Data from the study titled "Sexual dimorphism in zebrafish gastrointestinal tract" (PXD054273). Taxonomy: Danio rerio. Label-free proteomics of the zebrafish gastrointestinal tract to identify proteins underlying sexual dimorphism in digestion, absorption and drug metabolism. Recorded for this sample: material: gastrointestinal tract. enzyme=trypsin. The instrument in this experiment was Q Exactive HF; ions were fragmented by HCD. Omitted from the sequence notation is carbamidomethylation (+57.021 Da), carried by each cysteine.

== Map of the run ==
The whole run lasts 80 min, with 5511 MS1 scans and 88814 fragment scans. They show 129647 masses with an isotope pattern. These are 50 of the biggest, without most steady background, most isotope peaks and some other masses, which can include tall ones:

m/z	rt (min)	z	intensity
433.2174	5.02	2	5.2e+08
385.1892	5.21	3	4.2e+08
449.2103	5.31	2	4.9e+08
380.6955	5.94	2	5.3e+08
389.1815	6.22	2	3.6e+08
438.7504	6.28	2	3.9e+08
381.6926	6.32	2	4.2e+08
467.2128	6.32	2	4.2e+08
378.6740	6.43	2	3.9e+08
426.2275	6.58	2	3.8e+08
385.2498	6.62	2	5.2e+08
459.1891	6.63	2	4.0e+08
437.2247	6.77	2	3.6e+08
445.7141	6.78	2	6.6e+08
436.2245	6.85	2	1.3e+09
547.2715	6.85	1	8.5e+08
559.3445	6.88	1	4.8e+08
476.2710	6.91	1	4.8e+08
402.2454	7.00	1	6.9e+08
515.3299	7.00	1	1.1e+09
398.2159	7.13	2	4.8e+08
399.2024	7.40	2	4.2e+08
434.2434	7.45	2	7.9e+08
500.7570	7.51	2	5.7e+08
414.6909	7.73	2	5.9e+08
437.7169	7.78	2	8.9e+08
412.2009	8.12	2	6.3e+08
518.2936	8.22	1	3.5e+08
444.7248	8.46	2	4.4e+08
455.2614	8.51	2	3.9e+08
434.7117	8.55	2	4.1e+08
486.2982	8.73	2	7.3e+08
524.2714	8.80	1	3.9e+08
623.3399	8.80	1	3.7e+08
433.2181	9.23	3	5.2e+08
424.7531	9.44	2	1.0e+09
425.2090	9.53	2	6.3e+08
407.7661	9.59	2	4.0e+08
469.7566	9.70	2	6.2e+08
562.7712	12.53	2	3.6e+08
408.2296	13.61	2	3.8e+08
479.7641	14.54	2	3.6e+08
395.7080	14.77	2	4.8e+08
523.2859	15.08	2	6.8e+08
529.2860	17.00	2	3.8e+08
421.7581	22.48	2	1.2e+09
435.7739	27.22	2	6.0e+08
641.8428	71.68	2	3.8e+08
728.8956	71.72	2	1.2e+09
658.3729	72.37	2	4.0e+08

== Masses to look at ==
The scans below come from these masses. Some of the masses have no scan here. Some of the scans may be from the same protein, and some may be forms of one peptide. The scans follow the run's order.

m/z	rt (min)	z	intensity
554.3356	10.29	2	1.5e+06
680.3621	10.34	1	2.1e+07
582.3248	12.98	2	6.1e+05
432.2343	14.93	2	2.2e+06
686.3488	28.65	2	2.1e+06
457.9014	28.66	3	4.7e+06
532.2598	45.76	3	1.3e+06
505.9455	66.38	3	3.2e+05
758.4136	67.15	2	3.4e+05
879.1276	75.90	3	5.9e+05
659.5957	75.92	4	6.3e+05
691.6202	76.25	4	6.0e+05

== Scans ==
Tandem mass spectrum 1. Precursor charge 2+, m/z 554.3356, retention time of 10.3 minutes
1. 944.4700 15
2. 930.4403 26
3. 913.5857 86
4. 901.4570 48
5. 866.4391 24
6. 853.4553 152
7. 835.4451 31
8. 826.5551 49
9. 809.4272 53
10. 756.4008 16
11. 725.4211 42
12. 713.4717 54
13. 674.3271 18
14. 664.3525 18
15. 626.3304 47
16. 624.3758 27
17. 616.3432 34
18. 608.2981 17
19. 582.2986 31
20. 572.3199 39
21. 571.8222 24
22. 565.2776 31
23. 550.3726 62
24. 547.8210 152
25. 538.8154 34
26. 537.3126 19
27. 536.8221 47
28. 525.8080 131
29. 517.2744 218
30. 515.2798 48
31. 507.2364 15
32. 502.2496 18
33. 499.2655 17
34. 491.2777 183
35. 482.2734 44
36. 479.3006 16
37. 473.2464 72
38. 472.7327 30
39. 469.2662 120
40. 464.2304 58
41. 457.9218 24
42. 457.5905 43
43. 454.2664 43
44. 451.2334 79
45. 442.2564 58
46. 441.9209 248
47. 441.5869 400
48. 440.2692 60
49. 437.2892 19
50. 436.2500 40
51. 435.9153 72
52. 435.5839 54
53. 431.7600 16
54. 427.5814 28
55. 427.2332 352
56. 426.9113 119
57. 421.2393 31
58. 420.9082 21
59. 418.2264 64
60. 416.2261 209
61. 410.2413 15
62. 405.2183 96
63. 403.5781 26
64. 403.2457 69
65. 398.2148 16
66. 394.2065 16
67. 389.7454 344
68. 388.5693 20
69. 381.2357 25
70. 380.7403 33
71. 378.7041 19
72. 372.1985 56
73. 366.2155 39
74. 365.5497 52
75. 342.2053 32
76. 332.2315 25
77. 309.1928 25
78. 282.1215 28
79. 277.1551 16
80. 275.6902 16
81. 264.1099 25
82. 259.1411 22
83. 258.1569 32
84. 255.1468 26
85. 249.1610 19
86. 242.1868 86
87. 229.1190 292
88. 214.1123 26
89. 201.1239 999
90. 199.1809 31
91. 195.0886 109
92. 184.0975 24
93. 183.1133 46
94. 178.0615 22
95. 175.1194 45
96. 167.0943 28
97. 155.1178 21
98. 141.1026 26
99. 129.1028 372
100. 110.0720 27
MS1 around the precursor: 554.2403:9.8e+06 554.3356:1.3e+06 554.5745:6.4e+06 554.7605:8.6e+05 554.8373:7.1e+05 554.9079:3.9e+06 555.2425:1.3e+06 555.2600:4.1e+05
Rank 1: GHSITVIRPK - 85% / something unlisted - 15%
From: UDP-glucuronosyltransferase (ugt5d1, D3XDB0)
Ions assigned:
m/z 110.07: imm H
m/z 129.10: y1-H2O
m/z 167.09: a2
m/z 195.09: b2
m/z 264.11: b3-H2O
m/z 282.12: b3
m/z 713.47: y6
m/z 826.56: y7
m/z 913.59: y8

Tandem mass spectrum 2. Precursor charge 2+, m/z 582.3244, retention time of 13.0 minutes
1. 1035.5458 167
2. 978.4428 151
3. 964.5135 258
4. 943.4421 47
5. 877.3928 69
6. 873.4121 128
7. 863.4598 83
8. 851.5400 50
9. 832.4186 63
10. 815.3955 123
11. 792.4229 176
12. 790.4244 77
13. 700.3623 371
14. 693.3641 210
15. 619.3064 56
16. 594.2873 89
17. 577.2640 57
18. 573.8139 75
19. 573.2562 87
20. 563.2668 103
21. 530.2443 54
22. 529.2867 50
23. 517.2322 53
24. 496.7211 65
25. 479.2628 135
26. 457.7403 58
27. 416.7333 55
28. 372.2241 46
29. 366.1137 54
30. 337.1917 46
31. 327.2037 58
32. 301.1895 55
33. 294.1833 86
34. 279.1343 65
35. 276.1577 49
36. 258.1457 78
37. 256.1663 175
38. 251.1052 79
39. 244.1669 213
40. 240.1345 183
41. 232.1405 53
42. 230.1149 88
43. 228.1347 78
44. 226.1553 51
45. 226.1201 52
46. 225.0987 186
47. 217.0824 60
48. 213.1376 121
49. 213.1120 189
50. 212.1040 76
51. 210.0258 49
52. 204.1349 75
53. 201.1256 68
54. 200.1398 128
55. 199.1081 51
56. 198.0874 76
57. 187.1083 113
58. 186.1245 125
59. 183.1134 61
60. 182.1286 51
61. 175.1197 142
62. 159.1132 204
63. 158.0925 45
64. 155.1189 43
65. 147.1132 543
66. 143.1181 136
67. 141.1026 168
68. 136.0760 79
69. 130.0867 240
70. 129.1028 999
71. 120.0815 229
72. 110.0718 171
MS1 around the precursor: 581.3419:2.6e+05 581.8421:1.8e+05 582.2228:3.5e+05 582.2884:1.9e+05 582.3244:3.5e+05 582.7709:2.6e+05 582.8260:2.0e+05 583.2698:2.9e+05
Rank 1: KATAVVDGQFK - 99%
From: Peroxiredoxin-1 (prdx2, Q6DGJ6)
Ions assigned:
m/z 120.08: imm F
m/z 129.10: y1-H2O
m/z 130.09: y1-NH3
m/z 147.11: y1
m/z 182.13: b2-H2O
m/z 183.11: b2-NH3
m/z 200.14: b2
m/z 294.18: y2
m/z 301.19: b3
m/z 372.22: b4
m/z 479.26: y4
m/z 573.81: precursor-NH3 2+
m/z 577.26: y5-NH3
m/z 594.29: y5
m/z 693.36: y6
m/z 792.42: y7
m/z 863.46: y8
m/z 964.51: y9
m/z 1035.55: y10

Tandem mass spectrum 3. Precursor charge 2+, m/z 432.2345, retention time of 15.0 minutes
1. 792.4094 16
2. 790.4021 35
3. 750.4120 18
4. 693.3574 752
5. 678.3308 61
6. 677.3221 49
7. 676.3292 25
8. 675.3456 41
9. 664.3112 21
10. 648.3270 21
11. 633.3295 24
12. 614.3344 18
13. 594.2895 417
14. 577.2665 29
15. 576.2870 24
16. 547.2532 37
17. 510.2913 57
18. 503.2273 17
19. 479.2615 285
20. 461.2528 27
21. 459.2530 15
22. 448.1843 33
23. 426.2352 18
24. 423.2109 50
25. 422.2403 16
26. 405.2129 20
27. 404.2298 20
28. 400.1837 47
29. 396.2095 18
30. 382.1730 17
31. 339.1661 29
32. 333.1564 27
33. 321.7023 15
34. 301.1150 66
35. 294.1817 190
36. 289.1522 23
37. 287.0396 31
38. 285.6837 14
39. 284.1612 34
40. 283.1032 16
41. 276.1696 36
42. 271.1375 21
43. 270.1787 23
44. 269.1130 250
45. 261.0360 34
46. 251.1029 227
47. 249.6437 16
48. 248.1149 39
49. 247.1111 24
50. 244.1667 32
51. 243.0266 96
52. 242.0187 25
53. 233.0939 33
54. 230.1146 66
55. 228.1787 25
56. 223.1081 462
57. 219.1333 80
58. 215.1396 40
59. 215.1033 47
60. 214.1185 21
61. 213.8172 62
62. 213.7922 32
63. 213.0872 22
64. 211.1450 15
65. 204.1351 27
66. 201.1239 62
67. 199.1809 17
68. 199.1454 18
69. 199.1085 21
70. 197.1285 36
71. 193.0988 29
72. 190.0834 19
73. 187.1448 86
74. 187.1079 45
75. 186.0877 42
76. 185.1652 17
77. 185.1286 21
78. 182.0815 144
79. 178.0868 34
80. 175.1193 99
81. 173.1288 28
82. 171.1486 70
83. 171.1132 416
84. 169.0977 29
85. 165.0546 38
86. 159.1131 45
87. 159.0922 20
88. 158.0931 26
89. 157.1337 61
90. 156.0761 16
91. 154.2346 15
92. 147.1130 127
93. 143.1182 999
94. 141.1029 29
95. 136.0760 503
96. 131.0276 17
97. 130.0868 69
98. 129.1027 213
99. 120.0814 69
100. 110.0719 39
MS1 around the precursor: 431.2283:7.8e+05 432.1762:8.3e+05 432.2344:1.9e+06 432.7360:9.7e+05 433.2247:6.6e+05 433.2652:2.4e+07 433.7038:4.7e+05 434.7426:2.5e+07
Compared with scan 2, this peptide measures about 300.18 Da lighter. The peaks in common include that scan's y1, y2, y4, y5 and y6.
Rank 1: AVVDGQFK - 99%
From: Peroxiredoxin-1 (prdx2, Q6DGJ6)
Ions assigned:
m/z 120.08: imm F
m/z 129.10: y1-H2O
m/z 130.09: y1-NH3
m/z 143.12: a2
m/z 147.11: y1
m/z 158.09: int GQ-CO
m/z 171.11: b2
m/z 171.15: int VV-CO
m/z 186.09: int GQ
m/z 187.11: int VD-CO
m/z 199.15: int VV
m/z 215.10: int VD
m/z 270.18: b3
m/z 276.17: y2-H2O
m/z 294.18: y2
m/z 301.12: int DGQ
m/z 333.16: int GQF
m/z 400.18: int VDGQ
m/z 404.23: y3-H2O
m/z 405.21: y3-NH3
m/z 422.24: y3
m/z 448.18: int DGQF
m/z 461.25: y4-H2O
m/z 479.26: y4
m/z 577.27: y5-NH3
m/z 594.29: y5
m/z 675.35: y6-H2O
m/z 676.33: y6-NH3
m/z 693.36: y6

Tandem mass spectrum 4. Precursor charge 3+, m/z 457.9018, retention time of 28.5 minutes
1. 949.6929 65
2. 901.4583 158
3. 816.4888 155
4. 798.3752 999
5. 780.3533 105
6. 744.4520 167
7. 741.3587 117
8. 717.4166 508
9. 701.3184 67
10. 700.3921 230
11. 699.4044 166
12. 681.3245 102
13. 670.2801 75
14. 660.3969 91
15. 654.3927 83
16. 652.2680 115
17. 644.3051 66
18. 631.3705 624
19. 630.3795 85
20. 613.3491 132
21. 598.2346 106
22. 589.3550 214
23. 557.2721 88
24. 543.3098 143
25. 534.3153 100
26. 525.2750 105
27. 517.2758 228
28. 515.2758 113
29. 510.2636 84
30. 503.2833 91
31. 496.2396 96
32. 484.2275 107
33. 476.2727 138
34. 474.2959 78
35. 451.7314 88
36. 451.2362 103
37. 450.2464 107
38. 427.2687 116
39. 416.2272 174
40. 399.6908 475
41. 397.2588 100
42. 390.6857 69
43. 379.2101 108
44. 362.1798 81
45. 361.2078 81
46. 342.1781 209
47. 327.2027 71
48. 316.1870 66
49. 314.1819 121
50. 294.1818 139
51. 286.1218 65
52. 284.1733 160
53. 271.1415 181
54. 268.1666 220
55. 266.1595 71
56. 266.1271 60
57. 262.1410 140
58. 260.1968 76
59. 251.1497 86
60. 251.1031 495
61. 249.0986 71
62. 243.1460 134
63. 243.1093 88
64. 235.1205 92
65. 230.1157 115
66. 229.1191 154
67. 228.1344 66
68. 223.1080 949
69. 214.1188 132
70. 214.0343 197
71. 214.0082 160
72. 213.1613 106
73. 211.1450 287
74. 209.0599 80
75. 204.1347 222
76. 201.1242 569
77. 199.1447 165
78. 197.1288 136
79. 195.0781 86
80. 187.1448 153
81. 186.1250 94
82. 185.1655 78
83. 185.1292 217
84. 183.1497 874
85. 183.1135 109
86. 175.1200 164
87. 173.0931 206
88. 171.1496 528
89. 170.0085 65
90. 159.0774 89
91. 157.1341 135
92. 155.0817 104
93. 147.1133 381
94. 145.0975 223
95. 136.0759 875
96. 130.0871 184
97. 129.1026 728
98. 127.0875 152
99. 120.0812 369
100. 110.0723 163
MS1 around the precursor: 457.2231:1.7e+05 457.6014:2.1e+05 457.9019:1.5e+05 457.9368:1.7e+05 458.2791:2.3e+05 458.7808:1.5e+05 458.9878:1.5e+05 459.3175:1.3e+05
Rank 1: SYIPLPGSGHTDK - 99%
From: UDP-glucuronosyltransferase (ugt5d1, D3XDB0)
Ions assigned:
m/z 110.07: imm H
m/z 129.10: y1-H2O
m/z 130.09: y1-NH3
m/z 136.08: imm Y
m/z 147.11: y1
m/z 173.09: y3-H2O 2+
m/z 223.11: a2
m/z 251.10: b2
m/z 262.14: y2
m/z 268.17: int LPG
m/z 390.69: y8-H2O 2+
m/z 399.69: y8 2+
m/z 496.24: y10-NH3 2+
m/z 557.27: y5
m/z 644.31: y6
m/z 701.32: y7
m/z 798.38: y8

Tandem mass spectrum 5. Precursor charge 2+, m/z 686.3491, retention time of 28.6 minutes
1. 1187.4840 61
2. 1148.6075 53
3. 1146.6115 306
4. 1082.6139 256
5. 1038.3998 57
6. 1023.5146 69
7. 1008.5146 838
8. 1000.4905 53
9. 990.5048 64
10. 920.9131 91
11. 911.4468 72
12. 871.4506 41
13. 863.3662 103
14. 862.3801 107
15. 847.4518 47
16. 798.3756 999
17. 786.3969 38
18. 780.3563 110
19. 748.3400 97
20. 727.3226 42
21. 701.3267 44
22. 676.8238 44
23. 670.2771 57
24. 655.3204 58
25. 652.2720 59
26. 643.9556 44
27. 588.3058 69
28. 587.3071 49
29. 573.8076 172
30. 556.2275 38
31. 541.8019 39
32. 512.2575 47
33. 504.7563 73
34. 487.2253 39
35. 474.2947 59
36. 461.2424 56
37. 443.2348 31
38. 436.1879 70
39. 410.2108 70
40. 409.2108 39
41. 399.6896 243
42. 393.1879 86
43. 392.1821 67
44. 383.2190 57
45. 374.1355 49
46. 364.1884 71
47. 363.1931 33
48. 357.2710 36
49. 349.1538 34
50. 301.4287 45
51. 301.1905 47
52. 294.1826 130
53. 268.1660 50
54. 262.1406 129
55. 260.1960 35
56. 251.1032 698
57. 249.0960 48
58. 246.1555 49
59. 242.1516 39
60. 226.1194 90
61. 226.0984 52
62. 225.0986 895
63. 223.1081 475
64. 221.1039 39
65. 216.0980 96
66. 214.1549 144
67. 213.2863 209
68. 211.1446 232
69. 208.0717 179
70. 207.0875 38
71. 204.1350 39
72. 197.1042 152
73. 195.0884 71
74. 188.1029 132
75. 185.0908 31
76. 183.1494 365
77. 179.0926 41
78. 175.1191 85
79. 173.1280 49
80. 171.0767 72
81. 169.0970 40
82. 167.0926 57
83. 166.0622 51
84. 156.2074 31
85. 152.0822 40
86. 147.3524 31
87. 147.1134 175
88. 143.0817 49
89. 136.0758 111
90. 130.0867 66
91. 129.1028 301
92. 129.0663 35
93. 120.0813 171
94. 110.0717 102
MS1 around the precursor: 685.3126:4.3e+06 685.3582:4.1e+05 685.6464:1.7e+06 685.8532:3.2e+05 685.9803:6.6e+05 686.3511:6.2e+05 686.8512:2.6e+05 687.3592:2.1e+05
The same neutral mass as scan 4, in a different charge state and at about the same time. The peaks in common include that scan's b2, y1, y2, y7, y8 and y8 2+.
Rank 1: SYIPLPGSGHTDK - 99%
From: UDP-glucuronosyltransferase (ugt5d1, D3XDB0)
Ions assigned:
m/z 110.07: imm H
m/z 129.10: y1-H2O
m/z 130.09: y1-NH3
m/z 136.08: imm Y
m/z 147.11: y1
m/z 223.11: a2
m/z 251.10: b2
m/z 262.14: y2
m/z 268.17: int LPG
m/z 363.19: y3
m/z 364.19: b3
m/z 399.69: y8 2+
m/z 443.23: b4-H2O
m/z 461.24: b4
m/z 504.76: y10 2+
m/z 701.33: y7
m/z 780.36: y8-H2O
m/z 798.38: y8
m/z 990.50: y10-H2O
m/z 1008.51: y10

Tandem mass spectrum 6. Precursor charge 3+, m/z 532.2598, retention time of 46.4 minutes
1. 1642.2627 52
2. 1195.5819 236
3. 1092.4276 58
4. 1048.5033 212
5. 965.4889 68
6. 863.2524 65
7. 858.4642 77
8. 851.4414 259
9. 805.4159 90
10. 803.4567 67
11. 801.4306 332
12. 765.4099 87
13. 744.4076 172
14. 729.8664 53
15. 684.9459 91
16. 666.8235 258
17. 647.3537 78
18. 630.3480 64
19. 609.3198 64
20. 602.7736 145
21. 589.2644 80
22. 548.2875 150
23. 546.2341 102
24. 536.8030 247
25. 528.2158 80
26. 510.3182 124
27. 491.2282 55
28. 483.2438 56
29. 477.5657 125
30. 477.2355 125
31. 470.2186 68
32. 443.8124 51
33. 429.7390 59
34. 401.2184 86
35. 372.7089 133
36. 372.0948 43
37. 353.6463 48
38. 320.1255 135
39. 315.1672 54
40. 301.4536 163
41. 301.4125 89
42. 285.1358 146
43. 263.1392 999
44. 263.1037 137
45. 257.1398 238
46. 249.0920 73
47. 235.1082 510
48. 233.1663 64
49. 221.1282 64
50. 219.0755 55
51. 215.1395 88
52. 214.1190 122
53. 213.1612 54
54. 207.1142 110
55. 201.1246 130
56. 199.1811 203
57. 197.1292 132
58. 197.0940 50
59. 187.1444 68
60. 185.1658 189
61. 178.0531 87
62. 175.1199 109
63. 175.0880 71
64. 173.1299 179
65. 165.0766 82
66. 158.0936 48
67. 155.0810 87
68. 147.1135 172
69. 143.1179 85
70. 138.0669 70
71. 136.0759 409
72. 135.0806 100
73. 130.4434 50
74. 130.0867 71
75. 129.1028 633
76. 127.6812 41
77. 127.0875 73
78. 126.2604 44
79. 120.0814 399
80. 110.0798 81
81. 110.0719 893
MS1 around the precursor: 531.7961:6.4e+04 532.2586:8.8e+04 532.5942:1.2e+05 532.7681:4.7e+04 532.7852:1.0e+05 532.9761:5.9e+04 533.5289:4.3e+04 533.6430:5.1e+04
Rank 1: no confident match

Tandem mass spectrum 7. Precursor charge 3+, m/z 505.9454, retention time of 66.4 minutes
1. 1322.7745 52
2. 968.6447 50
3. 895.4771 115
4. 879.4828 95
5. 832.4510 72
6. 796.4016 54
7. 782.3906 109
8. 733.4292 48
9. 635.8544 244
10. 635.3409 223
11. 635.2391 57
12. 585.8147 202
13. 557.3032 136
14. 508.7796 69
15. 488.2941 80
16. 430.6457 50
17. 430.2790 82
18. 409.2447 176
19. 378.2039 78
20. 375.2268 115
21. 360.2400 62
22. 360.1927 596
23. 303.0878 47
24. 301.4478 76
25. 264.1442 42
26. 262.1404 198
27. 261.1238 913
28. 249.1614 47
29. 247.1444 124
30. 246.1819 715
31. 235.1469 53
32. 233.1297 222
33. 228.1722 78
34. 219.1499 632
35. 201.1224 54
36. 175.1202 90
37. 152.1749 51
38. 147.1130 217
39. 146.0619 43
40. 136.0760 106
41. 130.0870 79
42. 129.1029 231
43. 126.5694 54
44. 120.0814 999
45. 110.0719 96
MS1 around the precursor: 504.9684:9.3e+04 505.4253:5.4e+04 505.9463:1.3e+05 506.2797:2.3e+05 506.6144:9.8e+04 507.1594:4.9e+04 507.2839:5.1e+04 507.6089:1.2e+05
Rank 1: FVVGPHYDILIDK - 99%
From: UDP-glucuronosyltransferase (ugt5d1, D3XDB0)
Ions assigned:
m/z 110.07: imm H
m/z 120.08: imm F
m/z 129.10: y1-H2O
m/z 130.09: y1-NH3
m/z 136.08: imm Y
m/z 147.11: y1
m/z 219.15: a2
m/z 247.14: b2
m/z 262.14: y2
m/z 375.23: y3
m/z 508.78: y8 2+
m/z 557.30: y9 2+
m/z 585.81: y10 2+
m/z 635.34: y11 2+
m/z 782.39: b7-H2O
m/z 879.48: y7

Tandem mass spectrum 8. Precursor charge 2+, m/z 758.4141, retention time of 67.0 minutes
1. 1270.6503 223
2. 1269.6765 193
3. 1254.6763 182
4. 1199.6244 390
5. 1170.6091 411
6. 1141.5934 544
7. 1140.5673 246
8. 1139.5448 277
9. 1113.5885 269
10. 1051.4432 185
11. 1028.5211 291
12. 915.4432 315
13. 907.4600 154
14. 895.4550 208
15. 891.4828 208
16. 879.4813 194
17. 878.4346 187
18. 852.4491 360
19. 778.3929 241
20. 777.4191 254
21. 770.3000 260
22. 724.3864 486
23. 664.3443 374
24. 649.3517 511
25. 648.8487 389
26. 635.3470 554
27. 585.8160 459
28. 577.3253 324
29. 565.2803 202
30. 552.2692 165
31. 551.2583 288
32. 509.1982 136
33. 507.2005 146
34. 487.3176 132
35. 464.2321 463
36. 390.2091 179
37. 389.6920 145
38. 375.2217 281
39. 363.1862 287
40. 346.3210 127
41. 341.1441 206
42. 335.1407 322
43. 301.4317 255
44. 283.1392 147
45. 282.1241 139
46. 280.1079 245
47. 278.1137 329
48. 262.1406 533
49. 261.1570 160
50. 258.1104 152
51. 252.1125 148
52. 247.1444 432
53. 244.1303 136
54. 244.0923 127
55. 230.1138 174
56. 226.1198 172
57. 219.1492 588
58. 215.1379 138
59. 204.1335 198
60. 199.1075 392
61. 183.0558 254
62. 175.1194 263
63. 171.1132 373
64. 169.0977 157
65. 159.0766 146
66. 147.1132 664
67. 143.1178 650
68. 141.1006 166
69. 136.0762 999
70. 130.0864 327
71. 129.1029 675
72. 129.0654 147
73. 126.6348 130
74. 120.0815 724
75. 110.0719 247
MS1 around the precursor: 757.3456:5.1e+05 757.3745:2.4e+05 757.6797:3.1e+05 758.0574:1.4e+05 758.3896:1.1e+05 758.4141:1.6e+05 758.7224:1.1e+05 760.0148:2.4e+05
The same neutral mass as scan 7, in a different charge state. Recurring here: that scan's b2, y1, y2, y3, y7, y10 2+ and y11 2+.
Rank 1: FVVGPHYDILIDK - 99%
From: UDP-glucuronosyltransferase (ugt5d1, D3XDB0)
Ions assigned:
m/z 110.07: imm H
m/z 120.08: imm F
m/z 129.10: y1-H2O
m/z 130.09: y1-NH3
m/z 136.08: imm Y
m/z 147.11: y1
m/z 219.15: a2
m/z 244.13: y2-H2O
m/z 247.14: b2
m/z 262.14: y2
m/z 375.22: y3
m/z 585.82: y10 2+
m/z 635.35: y11 2+
m/z 879.48: y7
m/z 915.44: b8
m/z 1028.52: b9
m/z 1113.59: y9
m/z 1141.59: b10
m/z 1170.61: y10
m/z 1254.68: b11
m/z 1269.68: y11

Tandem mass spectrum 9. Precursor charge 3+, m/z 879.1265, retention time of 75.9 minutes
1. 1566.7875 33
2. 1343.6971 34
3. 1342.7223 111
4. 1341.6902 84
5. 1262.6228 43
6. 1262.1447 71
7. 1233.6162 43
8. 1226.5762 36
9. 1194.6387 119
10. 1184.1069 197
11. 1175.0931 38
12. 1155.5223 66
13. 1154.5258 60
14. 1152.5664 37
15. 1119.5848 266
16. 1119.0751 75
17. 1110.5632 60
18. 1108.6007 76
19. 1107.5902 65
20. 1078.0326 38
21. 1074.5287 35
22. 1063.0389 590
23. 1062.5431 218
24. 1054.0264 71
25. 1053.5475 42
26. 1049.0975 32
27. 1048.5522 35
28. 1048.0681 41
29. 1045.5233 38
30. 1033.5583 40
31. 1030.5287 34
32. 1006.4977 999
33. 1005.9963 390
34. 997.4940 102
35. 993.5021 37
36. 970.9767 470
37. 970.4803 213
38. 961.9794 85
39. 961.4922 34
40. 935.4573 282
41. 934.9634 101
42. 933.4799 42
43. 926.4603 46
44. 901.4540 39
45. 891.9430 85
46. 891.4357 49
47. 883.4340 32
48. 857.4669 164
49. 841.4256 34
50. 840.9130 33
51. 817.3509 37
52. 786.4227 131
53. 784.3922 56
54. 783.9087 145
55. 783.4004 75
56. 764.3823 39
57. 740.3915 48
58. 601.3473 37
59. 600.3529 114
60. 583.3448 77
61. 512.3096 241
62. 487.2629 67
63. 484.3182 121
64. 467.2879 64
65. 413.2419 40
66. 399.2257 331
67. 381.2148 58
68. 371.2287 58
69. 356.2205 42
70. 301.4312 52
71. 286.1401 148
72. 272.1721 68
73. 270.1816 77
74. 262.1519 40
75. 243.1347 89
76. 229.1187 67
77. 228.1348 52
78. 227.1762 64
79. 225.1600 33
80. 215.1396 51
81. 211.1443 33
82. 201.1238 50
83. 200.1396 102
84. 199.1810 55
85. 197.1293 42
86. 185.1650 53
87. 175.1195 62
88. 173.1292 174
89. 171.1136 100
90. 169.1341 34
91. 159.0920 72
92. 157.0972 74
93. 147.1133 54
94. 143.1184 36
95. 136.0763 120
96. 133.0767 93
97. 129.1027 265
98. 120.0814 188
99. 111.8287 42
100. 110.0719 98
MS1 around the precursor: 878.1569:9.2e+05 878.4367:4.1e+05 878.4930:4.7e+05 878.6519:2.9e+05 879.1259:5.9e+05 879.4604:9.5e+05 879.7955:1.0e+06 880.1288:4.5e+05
Rank 1: IGVELIAASTDSHFSHLAWINTPR - 99%
From: Peroxiredoxin-1 (prdx2, Q6DGJ6)
Ions assigned:
m/z 110.07: imm H
m/z 120.08: imm F
m/z 143.12: a2
m/z 159.09: imm W
m/z 171.11: b2
m/z 175.12: y1
m/z 270.18: b3
m/z 272.17: y2
m/z 286.14: int GVE
m/z 356.22: int ELI
m/z 371.23: a4
m/z 381.21: b4-H2O
m/z 399.23: b4
m/z 487.26: y4
m/z 512.31: b5
m/z 600.35: y5
m/z 783.40: y13 2+
m/z 786.42: y6
m/z 840.91: y14 2+
m/z 857.47: y7
m/z 891.44: y15 2+
m/z 891.94: y15 2+ 13C
m/z 926.46: y16-NH3 2+
m/z 934.96: y16 2+
m/z 961.98: y17-NH3 2+
m/z 970.48: y17 2+
m/z 970.98: y17 2+ 13C
m/z 997.49: y18-NH3 2+
m/z 1006.00: y18 2+
m/z 1053.55: y19-H2O 2+
m/z 1054.03: y19-NH3 2+
m/z 1062.54: y19 2+
m/z 1107.59: y9
m/z 1108.60: y9 13C
m/z 1110.56: y20-NH3 2+
m/z 1119.08: y20 2+
m/z 1175.09: y21-NH3 2+
m/z 1194.64: y10
m/z 1341.69: y11

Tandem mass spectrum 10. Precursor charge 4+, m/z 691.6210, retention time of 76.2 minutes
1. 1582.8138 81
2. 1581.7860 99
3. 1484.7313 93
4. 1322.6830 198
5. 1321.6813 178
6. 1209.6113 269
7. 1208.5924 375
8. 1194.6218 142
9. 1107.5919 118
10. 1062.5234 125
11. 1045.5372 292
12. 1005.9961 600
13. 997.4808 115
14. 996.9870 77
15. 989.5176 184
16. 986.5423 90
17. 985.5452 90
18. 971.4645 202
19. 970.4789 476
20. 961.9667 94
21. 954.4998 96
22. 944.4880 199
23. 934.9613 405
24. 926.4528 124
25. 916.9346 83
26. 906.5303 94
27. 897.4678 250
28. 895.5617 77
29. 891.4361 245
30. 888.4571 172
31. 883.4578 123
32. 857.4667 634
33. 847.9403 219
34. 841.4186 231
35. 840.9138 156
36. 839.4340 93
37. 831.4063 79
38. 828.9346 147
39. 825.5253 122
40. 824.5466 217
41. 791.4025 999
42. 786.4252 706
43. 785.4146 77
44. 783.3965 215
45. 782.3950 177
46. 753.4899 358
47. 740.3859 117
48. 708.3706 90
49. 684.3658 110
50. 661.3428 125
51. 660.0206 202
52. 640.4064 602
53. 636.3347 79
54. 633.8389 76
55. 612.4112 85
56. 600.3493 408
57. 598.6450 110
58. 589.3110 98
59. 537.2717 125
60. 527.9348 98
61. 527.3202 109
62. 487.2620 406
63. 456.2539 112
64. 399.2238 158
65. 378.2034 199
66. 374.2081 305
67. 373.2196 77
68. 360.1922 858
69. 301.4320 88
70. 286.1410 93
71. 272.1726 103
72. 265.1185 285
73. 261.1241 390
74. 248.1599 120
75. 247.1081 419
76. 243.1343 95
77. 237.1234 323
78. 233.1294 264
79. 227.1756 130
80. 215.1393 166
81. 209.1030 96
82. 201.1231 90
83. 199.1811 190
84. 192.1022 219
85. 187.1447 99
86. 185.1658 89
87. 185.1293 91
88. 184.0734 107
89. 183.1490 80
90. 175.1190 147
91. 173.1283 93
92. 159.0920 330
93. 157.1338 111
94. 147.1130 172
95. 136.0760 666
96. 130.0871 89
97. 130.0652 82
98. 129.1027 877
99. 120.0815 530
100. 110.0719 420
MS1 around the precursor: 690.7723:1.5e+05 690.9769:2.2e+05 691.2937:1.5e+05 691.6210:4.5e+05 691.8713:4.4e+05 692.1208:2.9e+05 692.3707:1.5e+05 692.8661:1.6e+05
Against scan 9, the neutral mass is about 128.10 Da heavier. Recurring here: scan 9's y10, y13 2+, y14 2+, y15 2+, y16 2+, y17 2+, y18 2+ and y19 2+. Moved by the same mass: that scan's b4 to 527.32 (b5 here), b5 to 640.41 (b6 here).
Rank 1: KIGVELIAASTDSHFSHLAWINTPR - 99%
From: Peroxiredoxin-1 (prdx2, Q6DGJ6)
Ions assigned:
m/z 110.07: imm H
m/z 120.08: imm F
m/z 157.13: int IA-CO
m/z 159.09: imm W
m/z 175.12: y1
m/z 185.13: int IA
m/z 199.18: int LI-CO
m/z 215.14: int EL-CO
m/z 227.18: int LI
m/z 243.13: int EL
m/z 272.17: y2
m/z 286.14: int GVE
m/z 373.22: y3
m/z 399.22: int IGVE
m/z 487.26: y4
m/z 527.32: b5
m/z 589.31: y10-NH3 2+
m/z 598.65: b17 3+
m/z 600.35: y5
m/z 612.41: a6
m/z 636.33: b18 3+
m/z 640.41: b6
m/z 660.02: b19 3+
m/z 753.49: b7
m/z 783.40: y13 2+
m/z 785.41: b15 2+
m/z 786.43: y6
m/z 828.93: b16 2+
m/z 840.91: y14 2+
m/z 841.42: y23 3+
m/z 857.47: y7
m/z 888.46: b17-H2O 2+
m/z 891.44: y15 2+
m/z 895.56: b9
m/z 897.47: b17 2+
m/z 926.45: y16-NH3 2+
m/z 934.96: y16 2+
m/z 961.97: y17-NH3 2+
m/z 970.48: y17 2+
m/z 989.52: b19 2+
m/z 996.99: y18-H2O 2+
m/z 997.48: y18-NH3 2+
m/z 1006.00: y18 2+
m/z 1062.52: y19 2+
m/z 1107.59: y9
m/z 1194.62: y10

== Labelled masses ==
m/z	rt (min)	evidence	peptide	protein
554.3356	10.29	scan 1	GHSITVIRPK	ugt5d1
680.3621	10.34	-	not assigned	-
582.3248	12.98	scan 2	KATAVVDGQFK	prdx2
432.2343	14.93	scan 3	AVVDGQFK	prdx2
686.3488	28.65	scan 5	SYIPLPGSGHTDK	ugt5d1
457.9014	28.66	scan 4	SYIPLPGSGHTDK	ugt5d1
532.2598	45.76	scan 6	not assigned	-
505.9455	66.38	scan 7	FVVGPHYDILIDK	ugt5d1
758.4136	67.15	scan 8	FVVGPHYDILIDK	ugt5d1
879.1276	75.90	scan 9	IGVELIAASTDSHFSHLAWINTPR	prdx2
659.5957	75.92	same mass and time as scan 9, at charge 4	IGVELIAASTDSHFSHLAWINTPR	prdx2
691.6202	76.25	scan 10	KIGVELIAASTDSHFSHLAWINTPR	prdx2

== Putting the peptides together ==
- Scans 1, 4, 5, 7 and 8: 3 peptides of UDP-glucuronosyltransferase (ugt5d1, D3XDB0). These scans cover residues 54-63, 196-208 and 230-242 of its 532 residues.
- Scans 2, 3, 9 and 10: 4 peptides of Peroxiredoxin-1 (prdx2, Q6DGJ6). These scans cover residues 16-26 and 67-91 of its 197 residues.